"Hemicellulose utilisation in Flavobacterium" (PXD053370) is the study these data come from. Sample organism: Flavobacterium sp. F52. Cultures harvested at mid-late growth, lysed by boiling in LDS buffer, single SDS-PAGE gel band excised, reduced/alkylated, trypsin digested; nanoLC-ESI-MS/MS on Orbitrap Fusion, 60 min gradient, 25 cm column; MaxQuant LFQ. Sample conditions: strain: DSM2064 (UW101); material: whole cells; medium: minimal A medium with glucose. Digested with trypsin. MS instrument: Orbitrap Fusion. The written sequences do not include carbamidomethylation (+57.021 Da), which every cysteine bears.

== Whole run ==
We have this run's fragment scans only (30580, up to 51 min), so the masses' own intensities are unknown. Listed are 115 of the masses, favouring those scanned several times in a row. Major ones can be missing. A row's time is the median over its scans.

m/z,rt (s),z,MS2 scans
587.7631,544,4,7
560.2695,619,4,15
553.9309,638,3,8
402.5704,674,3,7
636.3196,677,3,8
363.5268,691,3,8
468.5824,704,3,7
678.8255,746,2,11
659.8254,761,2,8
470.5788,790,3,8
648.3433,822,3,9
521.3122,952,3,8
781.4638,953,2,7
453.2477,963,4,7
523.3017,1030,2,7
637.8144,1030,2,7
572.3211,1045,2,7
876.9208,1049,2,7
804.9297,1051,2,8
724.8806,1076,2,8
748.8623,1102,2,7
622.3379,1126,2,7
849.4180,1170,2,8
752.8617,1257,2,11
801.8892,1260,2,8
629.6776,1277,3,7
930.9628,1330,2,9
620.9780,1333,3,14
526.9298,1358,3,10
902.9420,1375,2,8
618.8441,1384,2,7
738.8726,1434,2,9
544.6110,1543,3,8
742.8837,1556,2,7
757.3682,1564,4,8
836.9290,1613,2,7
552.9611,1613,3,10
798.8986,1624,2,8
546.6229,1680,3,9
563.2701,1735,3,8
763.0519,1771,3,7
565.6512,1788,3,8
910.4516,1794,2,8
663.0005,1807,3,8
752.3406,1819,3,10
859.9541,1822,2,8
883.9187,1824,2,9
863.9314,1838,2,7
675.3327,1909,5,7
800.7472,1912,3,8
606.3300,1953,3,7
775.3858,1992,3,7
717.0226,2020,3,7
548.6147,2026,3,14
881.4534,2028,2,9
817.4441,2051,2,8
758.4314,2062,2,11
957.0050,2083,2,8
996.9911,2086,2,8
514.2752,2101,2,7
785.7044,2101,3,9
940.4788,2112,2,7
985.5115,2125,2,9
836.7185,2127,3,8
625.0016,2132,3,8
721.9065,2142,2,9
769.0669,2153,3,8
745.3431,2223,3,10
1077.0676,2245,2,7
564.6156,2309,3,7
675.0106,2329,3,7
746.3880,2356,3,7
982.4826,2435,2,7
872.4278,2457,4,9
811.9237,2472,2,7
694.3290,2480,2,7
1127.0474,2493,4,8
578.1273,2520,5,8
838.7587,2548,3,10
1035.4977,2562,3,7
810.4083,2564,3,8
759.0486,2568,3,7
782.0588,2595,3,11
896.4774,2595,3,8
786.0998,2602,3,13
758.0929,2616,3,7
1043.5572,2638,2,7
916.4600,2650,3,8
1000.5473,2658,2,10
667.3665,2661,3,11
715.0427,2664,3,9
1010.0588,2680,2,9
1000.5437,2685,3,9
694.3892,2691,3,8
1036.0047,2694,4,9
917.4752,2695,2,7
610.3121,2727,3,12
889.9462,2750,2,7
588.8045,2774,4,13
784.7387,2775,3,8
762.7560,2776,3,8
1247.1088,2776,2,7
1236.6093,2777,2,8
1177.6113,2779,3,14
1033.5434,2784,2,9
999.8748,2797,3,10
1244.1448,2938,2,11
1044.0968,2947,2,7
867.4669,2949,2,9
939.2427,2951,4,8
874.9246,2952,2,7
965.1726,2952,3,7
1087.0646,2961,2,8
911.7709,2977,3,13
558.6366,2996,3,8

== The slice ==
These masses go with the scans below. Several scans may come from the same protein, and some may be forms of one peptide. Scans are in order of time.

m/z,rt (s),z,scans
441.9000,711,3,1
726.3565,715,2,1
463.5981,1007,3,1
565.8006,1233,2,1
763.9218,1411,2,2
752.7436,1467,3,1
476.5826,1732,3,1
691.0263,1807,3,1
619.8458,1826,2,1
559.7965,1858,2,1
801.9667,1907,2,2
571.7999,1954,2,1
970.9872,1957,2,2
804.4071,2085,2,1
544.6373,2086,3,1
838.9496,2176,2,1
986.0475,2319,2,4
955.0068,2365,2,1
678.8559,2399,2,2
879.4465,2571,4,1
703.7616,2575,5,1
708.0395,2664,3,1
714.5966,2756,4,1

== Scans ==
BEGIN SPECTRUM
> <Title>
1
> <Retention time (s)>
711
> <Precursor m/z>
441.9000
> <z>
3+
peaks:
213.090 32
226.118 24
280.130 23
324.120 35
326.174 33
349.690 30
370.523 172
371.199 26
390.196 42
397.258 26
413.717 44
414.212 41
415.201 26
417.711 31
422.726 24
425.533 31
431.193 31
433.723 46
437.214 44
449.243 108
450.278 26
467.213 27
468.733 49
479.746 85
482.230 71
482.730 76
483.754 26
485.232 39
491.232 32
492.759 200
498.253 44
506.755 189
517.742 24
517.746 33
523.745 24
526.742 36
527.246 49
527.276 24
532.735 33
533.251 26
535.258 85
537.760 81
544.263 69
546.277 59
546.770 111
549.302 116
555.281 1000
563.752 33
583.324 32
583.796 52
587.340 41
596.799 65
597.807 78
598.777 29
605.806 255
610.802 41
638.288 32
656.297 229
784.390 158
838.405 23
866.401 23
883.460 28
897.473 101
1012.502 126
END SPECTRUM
Peptide: ITPDLKEHNEK, 99%
Source protein: Uncharacterized protein (BB050_02912, A0AAC9D1N4, Flavobacterium anhuiense)
Identified fragments: 555.281 y(9)++, 605.806 y(10)++, 656.297 y(5), 506.755 y(8)++, 370.523 y(9)+++, 784.390 y(6), 1012.502 y(8), 546.770 y(9)-NH3++, 449.243 y(7)++, 897.473 y(7), 596.799 y(10)-H2O++, 546.277 y(9)-H2O++, 390.196 y(3), 638.288 y(5)-H2O

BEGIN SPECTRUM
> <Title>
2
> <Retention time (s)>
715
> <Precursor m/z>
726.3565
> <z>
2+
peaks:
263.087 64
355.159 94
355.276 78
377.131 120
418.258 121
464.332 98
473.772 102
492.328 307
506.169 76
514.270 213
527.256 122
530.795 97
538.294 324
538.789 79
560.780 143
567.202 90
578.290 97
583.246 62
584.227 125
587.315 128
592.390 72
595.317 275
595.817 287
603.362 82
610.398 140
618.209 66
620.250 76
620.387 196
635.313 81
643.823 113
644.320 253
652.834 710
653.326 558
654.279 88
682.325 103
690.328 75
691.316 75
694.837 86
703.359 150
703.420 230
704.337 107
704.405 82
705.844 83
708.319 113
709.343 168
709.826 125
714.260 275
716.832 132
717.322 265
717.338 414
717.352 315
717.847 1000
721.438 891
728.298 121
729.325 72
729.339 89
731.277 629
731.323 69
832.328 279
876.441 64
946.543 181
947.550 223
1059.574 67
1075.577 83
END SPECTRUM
Peptide: KLLHQTPQENDE, 99%
Identified fragments: 717.847 parent-NH3++, 721.438 b(6), 652.834 b(11)++, 731.277 y(6), 538.294 b(9)++, 717.352 parent-H2O++, 492.328 b(4), 595.817 b(10)++ isotope, 832.328 y(7), 595.317 b(10)++, 714.260 y(6)-NH3, 644.320 b(11)-NH3++, 703.420 b(6)-H2O, 620.387 b(5), 946.543 b(8), 584.227 int(PQEND), 377.131 y(3), 643.823 b(11)-H2O++, 473.772 b(8)++, 464.332 a(4), 355.159 int(PQE), 1075.577 b(9), 603.362 b(5)-NH3, 704.405 b(6)-NH3, 355.276 b(3), 506.169 y(4), 592.390 a(5), 263.087 y(2)

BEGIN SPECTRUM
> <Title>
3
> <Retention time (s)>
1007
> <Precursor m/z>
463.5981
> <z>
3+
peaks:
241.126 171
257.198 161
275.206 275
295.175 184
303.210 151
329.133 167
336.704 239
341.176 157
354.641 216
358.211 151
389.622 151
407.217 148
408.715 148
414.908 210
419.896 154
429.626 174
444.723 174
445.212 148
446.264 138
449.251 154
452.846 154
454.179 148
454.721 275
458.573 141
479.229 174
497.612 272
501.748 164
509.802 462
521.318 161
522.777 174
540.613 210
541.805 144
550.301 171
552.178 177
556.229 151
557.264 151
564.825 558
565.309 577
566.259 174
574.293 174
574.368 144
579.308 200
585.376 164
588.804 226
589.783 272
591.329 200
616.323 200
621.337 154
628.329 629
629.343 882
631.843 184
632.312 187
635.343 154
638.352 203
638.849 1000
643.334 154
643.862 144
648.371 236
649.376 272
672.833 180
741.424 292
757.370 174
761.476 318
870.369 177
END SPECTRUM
Peptide: unassigned

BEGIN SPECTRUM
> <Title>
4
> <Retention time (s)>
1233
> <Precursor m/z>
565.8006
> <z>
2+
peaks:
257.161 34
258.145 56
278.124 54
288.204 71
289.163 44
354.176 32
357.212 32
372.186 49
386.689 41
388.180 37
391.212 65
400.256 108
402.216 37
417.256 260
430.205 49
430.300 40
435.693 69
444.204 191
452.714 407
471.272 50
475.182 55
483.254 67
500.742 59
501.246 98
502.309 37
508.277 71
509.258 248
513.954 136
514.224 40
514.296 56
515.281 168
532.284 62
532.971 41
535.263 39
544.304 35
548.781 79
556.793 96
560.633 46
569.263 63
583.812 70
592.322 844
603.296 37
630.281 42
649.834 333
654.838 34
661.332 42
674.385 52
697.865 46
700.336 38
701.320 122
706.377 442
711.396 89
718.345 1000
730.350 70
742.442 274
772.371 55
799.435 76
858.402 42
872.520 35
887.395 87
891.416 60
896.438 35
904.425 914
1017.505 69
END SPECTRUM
Peptide: LLWGEDKRN, 99%
Source protein: NAD kinase (ppnK, A0A1G5KQ55, Flavobacterium anhuiense)
Identified fragments: 718.345 y(6), 904.425 y(7), 452.714 y(7)++, 417.256 y(3), 509.258 y(8)++, 444.204 y(7)-NH3++, 701.320 y(6)-NH3, 556.793 parent-H2O++, 887.395 y(7)-NH3, 1017.505 y(8), 532.284 y(4), 500.742 y(8)-NH3++, 289.163 y(2), 661.332 y(5), 700.336 y(6)-H2O

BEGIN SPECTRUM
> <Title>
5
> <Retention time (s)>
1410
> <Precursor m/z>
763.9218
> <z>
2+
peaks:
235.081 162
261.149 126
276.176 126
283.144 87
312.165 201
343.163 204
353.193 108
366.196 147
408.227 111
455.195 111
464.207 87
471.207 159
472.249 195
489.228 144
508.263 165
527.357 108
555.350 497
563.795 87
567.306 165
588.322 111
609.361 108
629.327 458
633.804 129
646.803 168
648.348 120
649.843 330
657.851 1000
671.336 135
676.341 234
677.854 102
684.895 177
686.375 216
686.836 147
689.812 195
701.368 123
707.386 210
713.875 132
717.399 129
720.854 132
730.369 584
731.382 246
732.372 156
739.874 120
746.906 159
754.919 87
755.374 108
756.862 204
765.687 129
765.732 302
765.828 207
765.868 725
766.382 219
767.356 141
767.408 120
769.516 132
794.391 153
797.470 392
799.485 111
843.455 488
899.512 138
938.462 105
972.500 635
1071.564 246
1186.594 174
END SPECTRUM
Peptide: IVKDVEITPEEVR, 99%
Identified fragments: 657.851 y(11)++, 972.500 y(8), 730.369 y(6), 555.350 b(5), 843.455 y(7), 629.327 y(5), 797.470 b(7), 1071.564 y(9), 707.386 y(12)++, 1186.594 y(10), 527.357 a(5), 754.919 parent-H2O++

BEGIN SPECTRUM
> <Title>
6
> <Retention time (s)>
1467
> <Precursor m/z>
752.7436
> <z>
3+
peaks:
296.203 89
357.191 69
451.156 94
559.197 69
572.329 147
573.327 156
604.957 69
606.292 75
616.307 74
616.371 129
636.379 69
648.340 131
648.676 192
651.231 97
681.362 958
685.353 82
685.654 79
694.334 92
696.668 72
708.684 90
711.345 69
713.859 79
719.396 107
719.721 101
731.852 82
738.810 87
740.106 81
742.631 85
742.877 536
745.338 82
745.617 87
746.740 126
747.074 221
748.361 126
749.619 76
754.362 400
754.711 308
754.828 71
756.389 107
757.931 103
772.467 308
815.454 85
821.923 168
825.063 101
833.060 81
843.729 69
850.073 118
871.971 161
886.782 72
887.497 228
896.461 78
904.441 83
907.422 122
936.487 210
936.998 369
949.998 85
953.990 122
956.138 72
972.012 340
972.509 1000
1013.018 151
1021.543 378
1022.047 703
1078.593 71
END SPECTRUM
Peptide: TLVAENDELKKQN[Deamidated]GVLTVQR, 90%
Identified fragments: 681.362 y(18)+++, 1022.047 y(18)++ isotope, 742.877 b(13)++, 1021.543 y(18)++, 972.012 y(17)++, 772.467 y(7), 887.497 y(8), 747.074 parent-NH3+++, 936.487 y(16)++, 648.676 y(17)+++ isotope, 871.971 y(15)++, 1013.018 y(18)-NH3++, 572.329 y(10)++, 648.340 y(17)+++, 616.371 y(5), 746.740 parent-H2O+++, 636.379 y(11)++

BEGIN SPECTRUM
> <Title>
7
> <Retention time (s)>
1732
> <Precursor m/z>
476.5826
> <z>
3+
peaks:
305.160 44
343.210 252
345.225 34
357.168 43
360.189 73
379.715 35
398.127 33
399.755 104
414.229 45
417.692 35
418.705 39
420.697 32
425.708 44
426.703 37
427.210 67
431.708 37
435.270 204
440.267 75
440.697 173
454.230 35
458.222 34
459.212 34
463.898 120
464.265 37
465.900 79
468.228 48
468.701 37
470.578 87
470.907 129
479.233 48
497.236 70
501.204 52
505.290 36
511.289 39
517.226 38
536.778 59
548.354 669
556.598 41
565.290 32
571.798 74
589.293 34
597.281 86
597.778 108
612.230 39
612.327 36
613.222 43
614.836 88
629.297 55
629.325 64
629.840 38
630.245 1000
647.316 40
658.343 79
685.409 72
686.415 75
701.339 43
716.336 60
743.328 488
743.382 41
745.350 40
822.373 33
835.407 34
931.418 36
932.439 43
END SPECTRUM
Peptide: ERNDDIHLLFR, 99%
Source protein: Sigma-54 dependent transcription regulator (NU08_1368, A0A444W1F0, Flavobacterium anhuiense)
Identified fragments: 630.245 b(5), 548.354 y(4), 743.328 b(6), 343.210 y(5)++, 435.270 y(3), 440.697 b(7)++, 470.907 parent-NH3+++, 399.755 y(6)++, 470.578 parent-H2O+++, 571.798 y(9)++, 685.409 y(5), 497.236 b(8)++, 501.204 int(RNDD), 305.160 y(2)-NH3, 613.222 b(5)-NH3, 612.230 b(5)-H2O

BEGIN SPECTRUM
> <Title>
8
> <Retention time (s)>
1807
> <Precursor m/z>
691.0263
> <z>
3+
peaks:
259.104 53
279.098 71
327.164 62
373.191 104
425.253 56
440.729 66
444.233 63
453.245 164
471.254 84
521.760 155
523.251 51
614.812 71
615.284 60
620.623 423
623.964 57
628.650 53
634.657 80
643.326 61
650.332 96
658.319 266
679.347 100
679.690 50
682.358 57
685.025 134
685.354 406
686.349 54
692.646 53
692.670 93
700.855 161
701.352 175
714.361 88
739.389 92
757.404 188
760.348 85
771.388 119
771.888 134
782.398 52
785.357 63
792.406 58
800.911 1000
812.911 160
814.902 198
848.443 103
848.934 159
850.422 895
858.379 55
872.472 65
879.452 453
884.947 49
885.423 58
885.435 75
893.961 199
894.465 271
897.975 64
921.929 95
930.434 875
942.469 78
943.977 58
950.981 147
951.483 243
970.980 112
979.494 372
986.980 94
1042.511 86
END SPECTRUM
Peptide: LGNSVSITASVYPDKTFSGK, 99%
Identified fragments: 800.911 y(15)++, 879.452 y(8), 685.354 parent-NH3+++, 979.494 y(19)++, 894.465 y(17)++ isotope, 951.483 y(18)++ isotope, 893.961 y(17)++, 701.352 y(13)++ isotope, 453.245 b(5)-H2O, 700.855 y(13)++, 521.760 y(9)++, 950.981 y(18)++, 685.025 parent-H2O+++, 970.980 y(19)-NH3++, 650.332 y(12)++, 1042.511 y(9), 471.254 b(5), 942.469 y(18)-NH3++, 614.812 y(11)++, 259.104 int(GNS), 782.398 y(7)

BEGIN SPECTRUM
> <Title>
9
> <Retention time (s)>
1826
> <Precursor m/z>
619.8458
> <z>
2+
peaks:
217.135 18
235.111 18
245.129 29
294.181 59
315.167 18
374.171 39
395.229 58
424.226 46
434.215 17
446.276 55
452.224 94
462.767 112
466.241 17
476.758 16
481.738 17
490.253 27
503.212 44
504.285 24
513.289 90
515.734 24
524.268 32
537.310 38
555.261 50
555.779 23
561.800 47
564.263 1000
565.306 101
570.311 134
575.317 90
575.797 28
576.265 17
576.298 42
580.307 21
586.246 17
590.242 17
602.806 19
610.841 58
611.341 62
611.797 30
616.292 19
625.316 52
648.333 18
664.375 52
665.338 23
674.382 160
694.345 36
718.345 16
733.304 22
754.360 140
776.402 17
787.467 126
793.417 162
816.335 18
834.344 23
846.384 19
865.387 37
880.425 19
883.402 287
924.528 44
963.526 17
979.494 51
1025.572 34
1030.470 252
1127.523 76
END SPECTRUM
Peptide: VNTHIVEWLK, 99%
Source protein: NH(3)-dependent NAD(+) synthetase (SAMN02927916_4485, A0ABY0M3Q4, Flavobacterium anhuiense)
Identified fragments: 793.417 b(7), 674.382 y(5), 570.311 y(9)++, 787.467 y(6), 462.767 y(7)++, 565.306 b(5), 452.224 b(4), 575.317 y(4), 513.289 y(8)++, 611.341 parent-H2O++ isotope, 610.841 parent-H2O++, 446.276 y(3), 664.375 b(6), 979.494 b(8), 561.800 y(9)-NH3++, 424.226 a(4), 924.528 y(7), 537.310 a(5), 1025.572 y(8), 490.253 b(8)++, 504.285 y(8)-H2O++, 315.167 b(3), 466.241 int(NTHI), 434.215 b(4)-H2O, 481.738 b(8)-NH3++
Probably co-isolated: LPFEETETFK/2 at m/z 620.81, with 294.181 y(2), 395.229 y(3), 524.268 y(4), 616.292 b(5), 625.316 y(5), 754.360 y(6), 846.384 b(7), 883.402 y(7), 1030.470 y(8), 1127.523 y(9)

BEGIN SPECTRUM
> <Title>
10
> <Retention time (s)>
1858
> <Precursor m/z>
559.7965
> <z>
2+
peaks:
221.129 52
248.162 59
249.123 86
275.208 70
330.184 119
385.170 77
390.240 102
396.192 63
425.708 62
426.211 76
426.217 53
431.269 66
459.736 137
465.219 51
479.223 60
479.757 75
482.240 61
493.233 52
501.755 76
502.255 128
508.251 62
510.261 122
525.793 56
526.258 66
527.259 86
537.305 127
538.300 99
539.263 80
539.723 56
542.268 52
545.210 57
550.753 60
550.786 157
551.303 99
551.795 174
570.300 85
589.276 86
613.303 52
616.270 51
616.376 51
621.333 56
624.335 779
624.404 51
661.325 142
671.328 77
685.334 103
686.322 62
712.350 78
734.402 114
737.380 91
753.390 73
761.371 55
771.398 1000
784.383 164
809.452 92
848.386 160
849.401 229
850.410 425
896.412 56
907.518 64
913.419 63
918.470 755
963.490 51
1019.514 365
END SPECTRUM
Peptide: VTFFSFDKK, 99%
Source protein: Lipoprotein (SAMN02927916_1201, A0ABY0LFQ4, Flavobacterium anhuiense)
Identified fragments: 771.398 y(6), 624.335 y(5), 918.470 y(7), 1019.514 y(8), 550.786 parent-H2O++, 459.736 y(7)++, 537.305 y(4), 510.261 y(8)++, 330.184 b(3)-H2O, 390.240 y(3), 249.123 int(TF), 501.755 y(8)-NH3++, 753.390 y(6)-H2O, 275.208 y(2), 396.192 int(TFF), 221.129 int(TF-CO)

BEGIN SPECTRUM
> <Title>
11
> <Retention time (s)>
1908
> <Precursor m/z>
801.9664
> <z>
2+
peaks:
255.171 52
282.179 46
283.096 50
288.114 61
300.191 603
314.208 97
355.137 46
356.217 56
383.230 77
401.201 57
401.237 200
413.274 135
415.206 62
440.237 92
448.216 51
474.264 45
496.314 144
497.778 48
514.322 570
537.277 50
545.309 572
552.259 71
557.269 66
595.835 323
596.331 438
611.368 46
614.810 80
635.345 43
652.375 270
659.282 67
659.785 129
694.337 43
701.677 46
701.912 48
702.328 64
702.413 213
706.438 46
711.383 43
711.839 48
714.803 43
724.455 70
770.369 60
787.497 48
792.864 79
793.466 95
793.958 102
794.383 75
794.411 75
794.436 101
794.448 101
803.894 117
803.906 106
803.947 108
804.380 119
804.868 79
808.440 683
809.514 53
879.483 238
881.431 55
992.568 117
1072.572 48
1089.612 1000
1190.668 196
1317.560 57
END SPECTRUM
Peptide: SLVITPIAPHNLTAR, 99%
Source protein: NAD kinase (ppnK, A0A1G5KQ55, Flavobacterium anhuiense)
Identified fragments: 1089.612 y(10), 808.440 y(7), 300.191 b(3), 545.309 y(10)++, 514.322 b(5), 596.331 y(11)++ isotope, 595.835 y(11)++, 652.375 y(12)++, 879.483 y(8), 1190.668 y(11), 496.314 b(5)-H2O, 413.274 b(4), 992.568 y(9), 314.208 int(VIT), 793.466 parent-NH3++, 440.237 y(8)++, 383.230 int(TPIA), 724.455 b(7), 701.912 y(13)++, 1072.572 y(10)-NH3, 282.179 b(3)-H2O, 611.368 b(6), 706.438 b(7)-H2O, 711.383 y(6)

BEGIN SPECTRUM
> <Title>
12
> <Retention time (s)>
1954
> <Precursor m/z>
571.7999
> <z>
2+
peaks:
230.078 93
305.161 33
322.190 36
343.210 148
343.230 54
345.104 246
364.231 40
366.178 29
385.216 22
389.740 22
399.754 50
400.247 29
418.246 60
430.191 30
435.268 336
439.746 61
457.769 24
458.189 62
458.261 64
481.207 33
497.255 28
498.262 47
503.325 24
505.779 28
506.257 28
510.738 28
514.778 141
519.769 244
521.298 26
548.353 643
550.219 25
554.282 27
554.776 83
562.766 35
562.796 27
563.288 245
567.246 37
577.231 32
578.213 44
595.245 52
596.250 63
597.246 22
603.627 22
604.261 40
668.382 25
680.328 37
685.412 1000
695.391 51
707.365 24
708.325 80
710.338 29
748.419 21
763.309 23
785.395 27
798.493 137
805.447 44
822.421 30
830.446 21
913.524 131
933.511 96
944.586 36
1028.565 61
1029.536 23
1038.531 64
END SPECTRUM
Compared with scan 7, this peptide measures about 285.14 Da lighter. Shared peaks include scan 7's y(3), y(4), y(5), y(5)++ and y(6)++. Shifted by that mass: scan 7's b(5) to 345.104 (b(3) here), b(6) to 458.189 (b(4) here).
Peptide: NDDIHLLFR, 99%
Source protein: Sigma-54 dependent transcription regulator (NU08_1368, A0A444W1F0, Flavobacterium anhuiense)
Identified fragments: 685.412 y(5), 548.353 y(4), 435.268 y(3), 345.104 b(3), 563.288 parent-NH3++, 343.210 y(5)++, 514.778 y(8)++, 798.493 y(6), 913.524 y(7), 230.078 b(2), 708.325 b(6), 458.189 b(4), 1028.565 y(8), 418.246 y(3)-NH3, 595.245 b(5), 399.754 y(6)++, 578.213 b(5)-NH3, 364.231 int(IHL), 322.190 y(2), 305.161 y(2)-NH3, 577.231 b(5)-H2O, 430.191 a(4), 366.178 int(DIH), 505.779 y(8)-H2O++, 506.257 y(8)-NH3++, 562.796 parent-H2O++, 668.382 y(5)-NH3

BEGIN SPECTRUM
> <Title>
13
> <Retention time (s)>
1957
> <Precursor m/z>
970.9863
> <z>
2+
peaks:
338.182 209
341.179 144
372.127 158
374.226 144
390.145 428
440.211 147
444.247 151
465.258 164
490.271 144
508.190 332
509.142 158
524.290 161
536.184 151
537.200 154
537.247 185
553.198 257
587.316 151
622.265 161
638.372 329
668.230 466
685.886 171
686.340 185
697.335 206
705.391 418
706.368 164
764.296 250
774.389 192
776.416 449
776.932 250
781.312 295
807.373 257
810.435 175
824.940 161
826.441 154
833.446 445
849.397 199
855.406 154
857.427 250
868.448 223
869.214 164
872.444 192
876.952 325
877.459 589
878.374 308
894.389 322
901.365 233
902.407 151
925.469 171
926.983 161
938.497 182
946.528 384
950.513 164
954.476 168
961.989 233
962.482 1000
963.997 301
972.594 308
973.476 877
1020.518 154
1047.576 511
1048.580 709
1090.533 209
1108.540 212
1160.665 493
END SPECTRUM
Peptide: GMSNYDILTLQTETAKR, 99%
Source protein: Smr domain protein (NU08_3960, A0A444VTN3, Flavobacterium anhuiense)
Identified fragments: 962.482 parent-NH3++, 877.459 y(15)++ isotope, 1047.576 y(9), 1160.665 y(10), 668.230 b(6), 776.416 y(13)++, 833.446 y(7), 390.145 b(4), 705.391 y(6), 946.528 y(8), 876.952 y(15)++, 894.389 b(8), 781.312 b(7), 553.198 b(5), 764.296 b(7)-NH3, 961.989 parent-H2O++, 868.448 y(15)-NH3++, 1108.540 b(10), 1090.533 b(10)-H2O, 685.886 y(12)-H2O++, 465.258 y(8)-NH3++, 524.290 y(9)++, 824.940 y(14)-NH3++, 372.127 b(4)-H2O, 536.184 b(5)-NH3, 587.316 y(5)-NH3

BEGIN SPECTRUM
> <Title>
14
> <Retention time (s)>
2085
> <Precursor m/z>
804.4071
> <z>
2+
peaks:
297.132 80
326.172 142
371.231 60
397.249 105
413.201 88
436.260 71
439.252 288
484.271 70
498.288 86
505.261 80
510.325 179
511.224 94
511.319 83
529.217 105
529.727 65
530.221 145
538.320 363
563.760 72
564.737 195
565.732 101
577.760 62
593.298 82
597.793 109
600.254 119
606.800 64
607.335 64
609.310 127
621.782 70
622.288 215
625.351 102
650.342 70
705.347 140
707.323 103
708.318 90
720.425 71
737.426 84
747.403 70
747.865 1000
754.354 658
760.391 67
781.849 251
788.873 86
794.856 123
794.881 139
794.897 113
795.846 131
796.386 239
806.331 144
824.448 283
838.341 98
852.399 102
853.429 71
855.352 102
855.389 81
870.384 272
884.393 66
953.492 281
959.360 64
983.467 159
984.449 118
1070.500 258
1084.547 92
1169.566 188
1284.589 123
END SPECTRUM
Peptide: LPIDVSIYDSQETK, 99%
Identified fragments: 747.865 y(13)++, 538.320 b(5), 439.252 b(4), 870.384 y(7), 1070.500 y(9), 1169.566 y(10), 510.325 a(5), 983.467 y(8), 326.172 int(PID), 1284.589 y(11), 707.323 y(6), 625.351 b(6), 505.261 y(4), 720.425 b(7)-H2O, 607.335 b(6)-H2O

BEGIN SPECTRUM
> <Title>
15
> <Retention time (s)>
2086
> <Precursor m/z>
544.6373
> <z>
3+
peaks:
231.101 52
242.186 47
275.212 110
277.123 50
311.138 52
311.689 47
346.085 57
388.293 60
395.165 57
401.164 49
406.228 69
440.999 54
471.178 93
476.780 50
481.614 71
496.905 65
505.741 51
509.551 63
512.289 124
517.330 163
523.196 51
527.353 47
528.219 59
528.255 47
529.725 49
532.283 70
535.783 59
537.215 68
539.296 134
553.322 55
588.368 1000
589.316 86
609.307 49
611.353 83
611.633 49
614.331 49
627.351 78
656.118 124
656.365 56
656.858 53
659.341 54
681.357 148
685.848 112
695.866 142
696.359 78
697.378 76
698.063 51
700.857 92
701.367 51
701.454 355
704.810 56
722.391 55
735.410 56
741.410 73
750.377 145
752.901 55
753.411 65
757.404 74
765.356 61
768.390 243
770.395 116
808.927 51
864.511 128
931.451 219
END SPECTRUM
Peptide: KIYFESYIAELKK, 99%
Identified fragments: 588.368 y(5), 701.454 y(6), 768.390 b(6), 931.451 b(7), 517.330 y(4), 681.357 b(5), 750.377 b(6)-H2O, 695.866 y(11)++, 864.511 y(7), 532.283 y(9)-NH3++, 388.293 y(3), 311.138 int(YF), 614.331 y(10)++, 242.186 b(2)

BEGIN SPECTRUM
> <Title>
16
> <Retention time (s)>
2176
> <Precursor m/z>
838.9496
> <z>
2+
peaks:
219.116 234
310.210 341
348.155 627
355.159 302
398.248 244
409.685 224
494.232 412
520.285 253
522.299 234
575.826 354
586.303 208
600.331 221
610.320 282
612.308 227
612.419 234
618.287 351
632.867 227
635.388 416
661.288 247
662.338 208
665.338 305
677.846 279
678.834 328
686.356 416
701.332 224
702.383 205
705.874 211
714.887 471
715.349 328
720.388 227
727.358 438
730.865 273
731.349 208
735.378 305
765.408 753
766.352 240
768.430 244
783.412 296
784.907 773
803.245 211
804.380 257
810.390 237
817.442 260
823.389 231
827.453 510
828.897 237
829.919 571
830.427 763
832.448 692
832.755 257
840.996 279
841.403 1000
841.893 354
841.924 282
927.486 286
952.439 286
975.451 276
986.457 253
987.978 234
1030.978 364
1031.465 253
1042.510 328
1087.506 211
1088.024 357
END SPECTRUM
Peptide: RIQEITEGDILSFR, 90%
Identified fragments: 830.427 parent-NH3++, 635.388 y(5), 1042.510 b(9), 927.486 b(8), 398.248 b(3), 522.299 y(4)

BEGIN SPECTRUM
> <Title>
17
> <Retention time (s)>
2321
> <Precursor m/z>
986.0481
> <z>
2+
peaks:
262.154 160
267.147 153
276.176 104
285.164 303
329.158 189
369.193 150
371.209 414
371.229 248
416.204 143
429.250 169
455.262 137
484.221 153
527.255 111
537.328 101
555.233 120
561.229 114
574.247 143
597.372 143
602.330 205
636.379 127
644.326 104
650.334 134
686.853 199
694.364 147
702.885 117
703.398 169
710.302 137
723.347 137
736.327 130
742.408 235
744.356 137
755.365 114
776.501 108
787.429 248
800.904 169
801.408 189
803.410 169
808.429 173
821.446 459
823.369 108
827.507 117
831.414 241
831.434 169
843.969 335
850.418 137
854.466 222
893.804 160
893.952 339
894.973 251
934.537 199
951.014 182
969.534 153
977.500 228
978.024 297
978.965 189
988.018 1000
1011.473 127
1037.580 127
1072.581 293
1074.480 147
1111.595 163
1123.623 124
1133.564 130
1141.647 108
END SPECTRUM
Peptide: NAVIGLDFKNPVNTVEIK, 90%
Identified fragments: 843.969 y(15)++, 1072.581 b(10), 371.229 y(3)-H2O, 787.429 y(14)++, 742.408 b(14)++, 703.398 y(6), 267.147 b(3)-H2O, 455.262 b(5), 1141.647 y(10)

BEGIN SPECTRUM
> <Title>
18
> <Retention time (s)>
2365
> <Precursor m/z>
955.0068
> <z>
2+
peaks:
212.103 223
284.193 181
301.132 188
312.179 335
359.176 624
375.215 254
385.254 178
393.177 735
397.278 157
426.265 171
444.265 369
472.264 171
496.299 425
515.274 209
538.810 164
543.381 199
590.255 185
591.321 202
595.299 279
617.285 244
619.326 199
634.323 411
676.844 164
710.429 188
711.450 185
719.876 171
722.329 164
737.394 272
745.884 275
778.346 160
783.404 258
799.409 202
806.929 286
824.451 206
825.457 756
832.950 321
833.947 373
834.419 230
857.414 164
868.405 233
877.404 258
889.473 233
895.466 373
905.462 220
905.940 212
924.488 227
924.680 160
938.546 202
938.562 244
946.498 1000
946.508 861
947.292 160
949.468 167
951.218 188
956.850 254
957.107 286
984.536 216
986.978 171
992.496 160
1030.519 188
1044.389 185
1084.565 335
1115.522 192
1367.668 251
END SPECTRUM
Peptide: MINLFNTHIDTLAIHR, 99%
Identified fragments: 946.498 parent-NH3++, 825.457 y(7), 359.176 b(3), 496.299 y(4), 444.265 a(4), 312.179 y(2), 1084.565 b(9), 832.950 y(14)++, 834.419 b(7), 938.546 y(8), 619.326 b(5), 710.429 y(6), 472.264 b(4)

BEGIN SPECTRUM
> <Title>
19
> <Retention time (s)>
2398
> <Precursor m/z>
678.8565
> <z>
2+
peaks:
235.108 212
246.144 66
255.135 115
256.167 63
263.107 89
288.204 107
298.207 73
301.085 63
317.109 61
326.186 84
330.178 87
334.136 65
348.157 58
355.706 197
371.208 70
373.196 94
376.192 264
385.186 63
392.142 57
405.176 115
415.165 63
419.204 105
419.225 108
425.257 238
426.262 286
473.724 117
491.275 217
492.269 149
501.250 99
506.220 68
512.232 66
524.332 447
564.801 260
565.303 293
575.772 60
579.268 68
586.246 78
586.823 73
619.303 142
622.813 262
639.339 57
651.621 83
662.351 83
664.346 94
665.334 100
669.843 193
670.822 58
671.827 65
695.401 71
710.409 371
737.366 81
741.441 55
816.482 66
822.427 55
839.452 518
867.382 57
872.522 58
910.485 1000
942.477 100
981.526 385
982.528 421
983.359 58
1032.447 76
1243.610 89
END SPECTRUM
Peptide: IDFAAEWVHLR, 99%
Identified fragments: 910.485 y(7), 839.452 y(6), 524.332 y(4), 982.528 y(8) isotope, 981.526 y(8), 710.409 y(5), 565.303 y(9)++ isotope, 376.192 b(3), 564.801 y(9)++, 425.257 y(3), 491.275 y(8)++, 355.706 y(5)++, 669.843 parent-H2O++, 405.176 int(DFAA), 288.204 y(2), 1243.610 y(10), 822.427 y(6)-NH3

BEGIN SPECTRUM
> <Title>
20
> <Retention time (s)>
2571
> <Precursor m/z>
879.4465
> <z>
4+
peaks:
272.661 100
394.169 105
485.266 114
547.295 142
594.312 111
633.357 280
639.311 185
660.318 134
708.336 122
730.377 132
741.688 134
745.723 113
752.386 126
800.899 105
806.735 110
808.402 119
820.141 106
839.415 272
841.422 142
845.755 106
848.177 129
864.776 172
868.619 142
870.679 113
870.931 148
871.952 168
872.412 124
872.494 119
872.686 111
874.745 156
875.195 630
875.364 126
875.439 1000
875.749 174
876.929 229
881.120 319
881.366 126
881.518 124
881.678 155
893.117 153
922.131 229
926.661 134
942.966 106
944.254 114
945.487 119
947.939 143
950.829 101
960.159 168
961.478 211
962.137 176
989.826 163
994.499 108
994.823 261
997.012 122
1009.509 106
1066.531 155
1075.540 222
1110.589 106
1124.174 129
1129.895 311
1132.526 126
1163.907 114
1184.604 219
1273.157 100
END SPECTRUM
Peptide: KYELVNTDWFSVLFRPSITQNHSLSFSGGGK, 90%
Identified fragments: 875.439 parent-NH3++++ isotope, 875.195 parent-NH3++++, 633.357 b(5), 839.415 y(9), 961.478 y(26)+++, 639.311 y(7), 871.952 b(14)++, 1066.531 b(27)+++, 660.318 y(13)++, 730.377 b(6)-NH3, 752.386 y(8), 1132.526 b(9)-NH3, 708.336 y(14)-NH3++, 994.499 y(27)+++

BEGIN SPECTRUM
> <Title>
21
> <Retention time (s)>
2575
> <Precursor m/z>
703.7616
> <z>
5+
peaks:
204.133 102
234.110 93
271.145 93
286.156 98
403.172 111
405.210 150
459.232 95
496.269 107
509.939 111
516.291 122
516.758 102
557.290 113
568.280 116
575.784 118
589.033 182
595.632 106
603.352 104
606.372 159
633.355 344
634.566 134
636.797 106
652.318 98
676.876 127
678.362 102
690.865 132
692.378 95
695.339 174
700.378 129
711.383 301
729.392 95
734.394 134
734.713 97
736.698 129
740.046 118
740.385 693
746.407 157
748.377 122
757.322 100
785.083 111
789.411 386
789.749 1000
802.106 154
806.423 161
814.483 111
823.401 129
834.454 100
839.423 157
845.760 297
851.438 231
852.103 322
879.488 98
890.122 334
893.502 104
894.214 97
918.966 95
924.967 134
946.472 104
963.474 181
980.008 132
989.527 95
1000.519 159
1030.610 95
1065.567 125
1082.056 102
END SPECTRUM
Peptide: KYELVNTDWFSVLFRPSITQNHSLSFSGGGK, 75%; alternatively something else, 25%
Identified fragments: 789.749 y(22)+++ isotope, 740.385 y(21)+++, 789.411 y(22)+++, 633.355 b(5), 711.383 y(20)+++, 851.438 y(23)+++, 963.474 b(8), 839.423 y(9), 405.210 y(5), 734.394 y(8)-H2O, 516.291 b(4)-H2O, 204.133 y(2), 678.362 y(19)+++, 729.392 b(6)-H2O, 989.527 b(16)-H2O++

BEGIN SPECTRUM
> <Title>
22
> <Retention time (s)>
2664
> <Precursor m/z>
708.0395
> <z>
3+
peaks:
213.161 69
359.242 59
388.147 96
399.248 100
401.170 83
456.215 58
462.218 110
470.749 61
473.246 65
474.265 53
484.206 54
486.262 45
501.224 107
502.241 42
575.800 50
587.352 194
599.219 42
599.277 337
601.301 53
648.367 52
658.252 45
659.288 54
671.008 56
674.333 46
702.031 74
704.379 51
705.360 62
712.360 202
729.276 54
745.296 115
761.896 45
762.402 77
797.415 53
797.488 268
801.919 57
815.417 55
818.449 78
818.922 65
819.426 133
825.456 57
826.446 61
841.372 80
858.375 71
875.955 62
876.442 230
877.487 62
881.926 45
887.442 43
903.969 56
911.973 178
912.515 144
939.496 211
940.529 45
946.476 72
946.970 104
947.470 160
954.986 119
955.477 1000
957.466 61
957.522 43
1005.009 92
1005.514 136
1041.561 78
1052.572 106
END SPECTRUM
Peptide: LVSADNLDELINLLHN[Deamidated]EAK, 95%
Source protein: Electron transfer flavoprotein subunit beta (NU08_1075, A0A444W318, Flavobacterium anhuiense)
Identified fragments: 955.477 y(17)++, 599.277 y(5), 876.442 y(15)++, 939.496 y(8), 712.360 y(6), 911.973 y(16)++, 947.470 y(17)-NH3++ isotope, 1005.514 y(18)++ isotope, 462.218 y(4), 1052.572 y(9), 946.970 y(17)-NH3++, 388.147 int(SADN), 1005.009 y(18)++, 762.402 y(13)++ isotope, 702.031 parent-H2O+++, 946.476 y(17)-H2O++, 213.161 b(2), 818.922 y(14)++, 705.360 y(12)++, 957.466 b(9), 825.456 y(7), 486.262 b(5), 761.896 y(13)++

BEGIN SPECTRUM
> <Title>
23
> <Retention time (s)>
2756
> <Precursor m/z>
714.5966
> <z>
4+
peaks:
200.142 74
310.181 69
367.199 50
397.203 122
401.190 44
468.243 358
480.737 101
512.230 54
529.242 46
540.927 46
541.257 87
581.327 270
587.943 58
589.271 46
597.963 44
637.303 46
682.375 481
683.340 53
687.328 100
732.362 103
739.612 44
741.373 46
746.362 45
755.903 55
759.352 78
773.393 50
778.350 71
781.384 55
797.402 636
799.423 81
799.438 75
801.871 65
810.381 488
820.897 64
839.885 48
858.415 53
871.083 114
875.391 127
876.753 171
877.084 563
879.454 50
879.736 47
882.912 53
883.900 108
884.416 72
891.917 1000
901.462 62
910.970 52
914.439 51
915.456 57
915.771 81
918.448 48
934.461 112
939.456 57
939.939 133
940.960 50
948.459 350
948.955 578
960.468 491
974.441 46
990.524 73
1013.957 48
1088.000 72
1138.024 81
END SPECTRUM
Peptide: NLGDSQKEFDRTVEYIYDTIASYK, 99%
Identified fragments: 891.917 b(15)++, 797.402 y(7), 948.955 b(16)++ isotope, 960.468 y(8), 810.381 b(14)++, 682.375 y(6), 468.243 y(4), 948.459 b(16)++, 581.327 y(5), 876.753 y(22)+++, 939.939 b(16)-NH3++, 397.203 y(3), 480.737 y(8)++, 687.328 b(12)-H2O++, 1138.024 b(19)++, 200.142 a(2), 801.871 b(14)-NH3++, 939.456 b(16)-H2O++, 683.340 y(11)++, 882.912 b(15)-H2O++, 914.439 y(23)+++

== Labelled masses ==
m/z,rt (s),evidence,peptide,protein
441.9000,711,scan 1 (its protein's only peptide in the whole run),ITPDLKEHNEK,Uncharacterized protein (A0AAC9D1N4) (rests on one peptide)
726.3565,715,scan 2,KLLHQTPQENDE,-
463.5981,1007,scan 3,unassigned,-
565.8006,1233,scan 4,LLWGEDKRN,ppnK
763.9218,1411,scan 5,IVKDVEITPEEVR,-
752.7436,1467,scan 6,TLVAENDELKKQN[Deamidated]GVLTVQR,-
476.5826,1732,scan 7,ERNDDIHLLFR,Sigma-54 dependent transcription regulator (A0A444W1F0)
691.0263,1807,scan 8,LGNSVSITASVYPDKTFSGK,-
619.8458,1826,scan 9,VNTHIVEWLK,NH(3)-dependent NAD(+) synthetase (A0ABY0M3Q4)
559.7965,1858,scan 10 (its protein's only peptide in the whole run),VTFFSFDKK,Lipoprotein (A0ABY0LFQ4) (rests on one peptide)
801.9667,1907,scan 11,SLVITPIAPHNLTAR,ppnK
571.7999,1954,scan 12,NDDIHLLFR,Sigma-54 dependent transcription regulator (A0A444W1F0)
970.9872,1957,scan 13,GMSNYDILTLQTETAKR,Smr domain protein (A0A444VTN3)
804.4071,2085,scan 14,LPIDVSIYDSQETK,-
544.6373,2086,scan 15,KIYFESYIAELKK,-
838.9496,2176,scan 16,RIQEITEGDILSFR,-
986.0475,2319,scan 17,NAVIGLDFKNPVNTVEIK,-
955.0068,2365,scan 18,MINLFNTHIDTLAIHR,-
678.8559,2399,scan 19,IDFAAEWVHLR,-
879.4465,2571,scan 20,KYELVNTDWFSVLFRPSITQNHSLSFSGGGK,-
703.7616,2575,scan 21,KYELVNTDWFSVLFRPSITQNHSLSFSGGGK (uncertain),-
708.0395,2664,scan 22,LVSADNLDELINLLHN[Deamidated]EAK,Electron transfer flavoprotein subunit beta (A0A444W318)
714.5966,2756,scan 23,NLGDSQKEFDRTVEYIYDTIASYK,-

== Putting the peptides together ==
- Scans 4 and 11: 2 peptides of NAD kinase (ppnK, A0A1G5KQ55, Flavobacterium anhuiense). These scans cover residues 207-221 and 286-294 of its 294 residues.
- Scans 7 and 12: 2 peptides of Sigma-54 dependent transcription regulator (NU08_1368, A0A444W1F0, Flavobacterium anhuiense). These scans cover residues 199-209 of its 432 residues.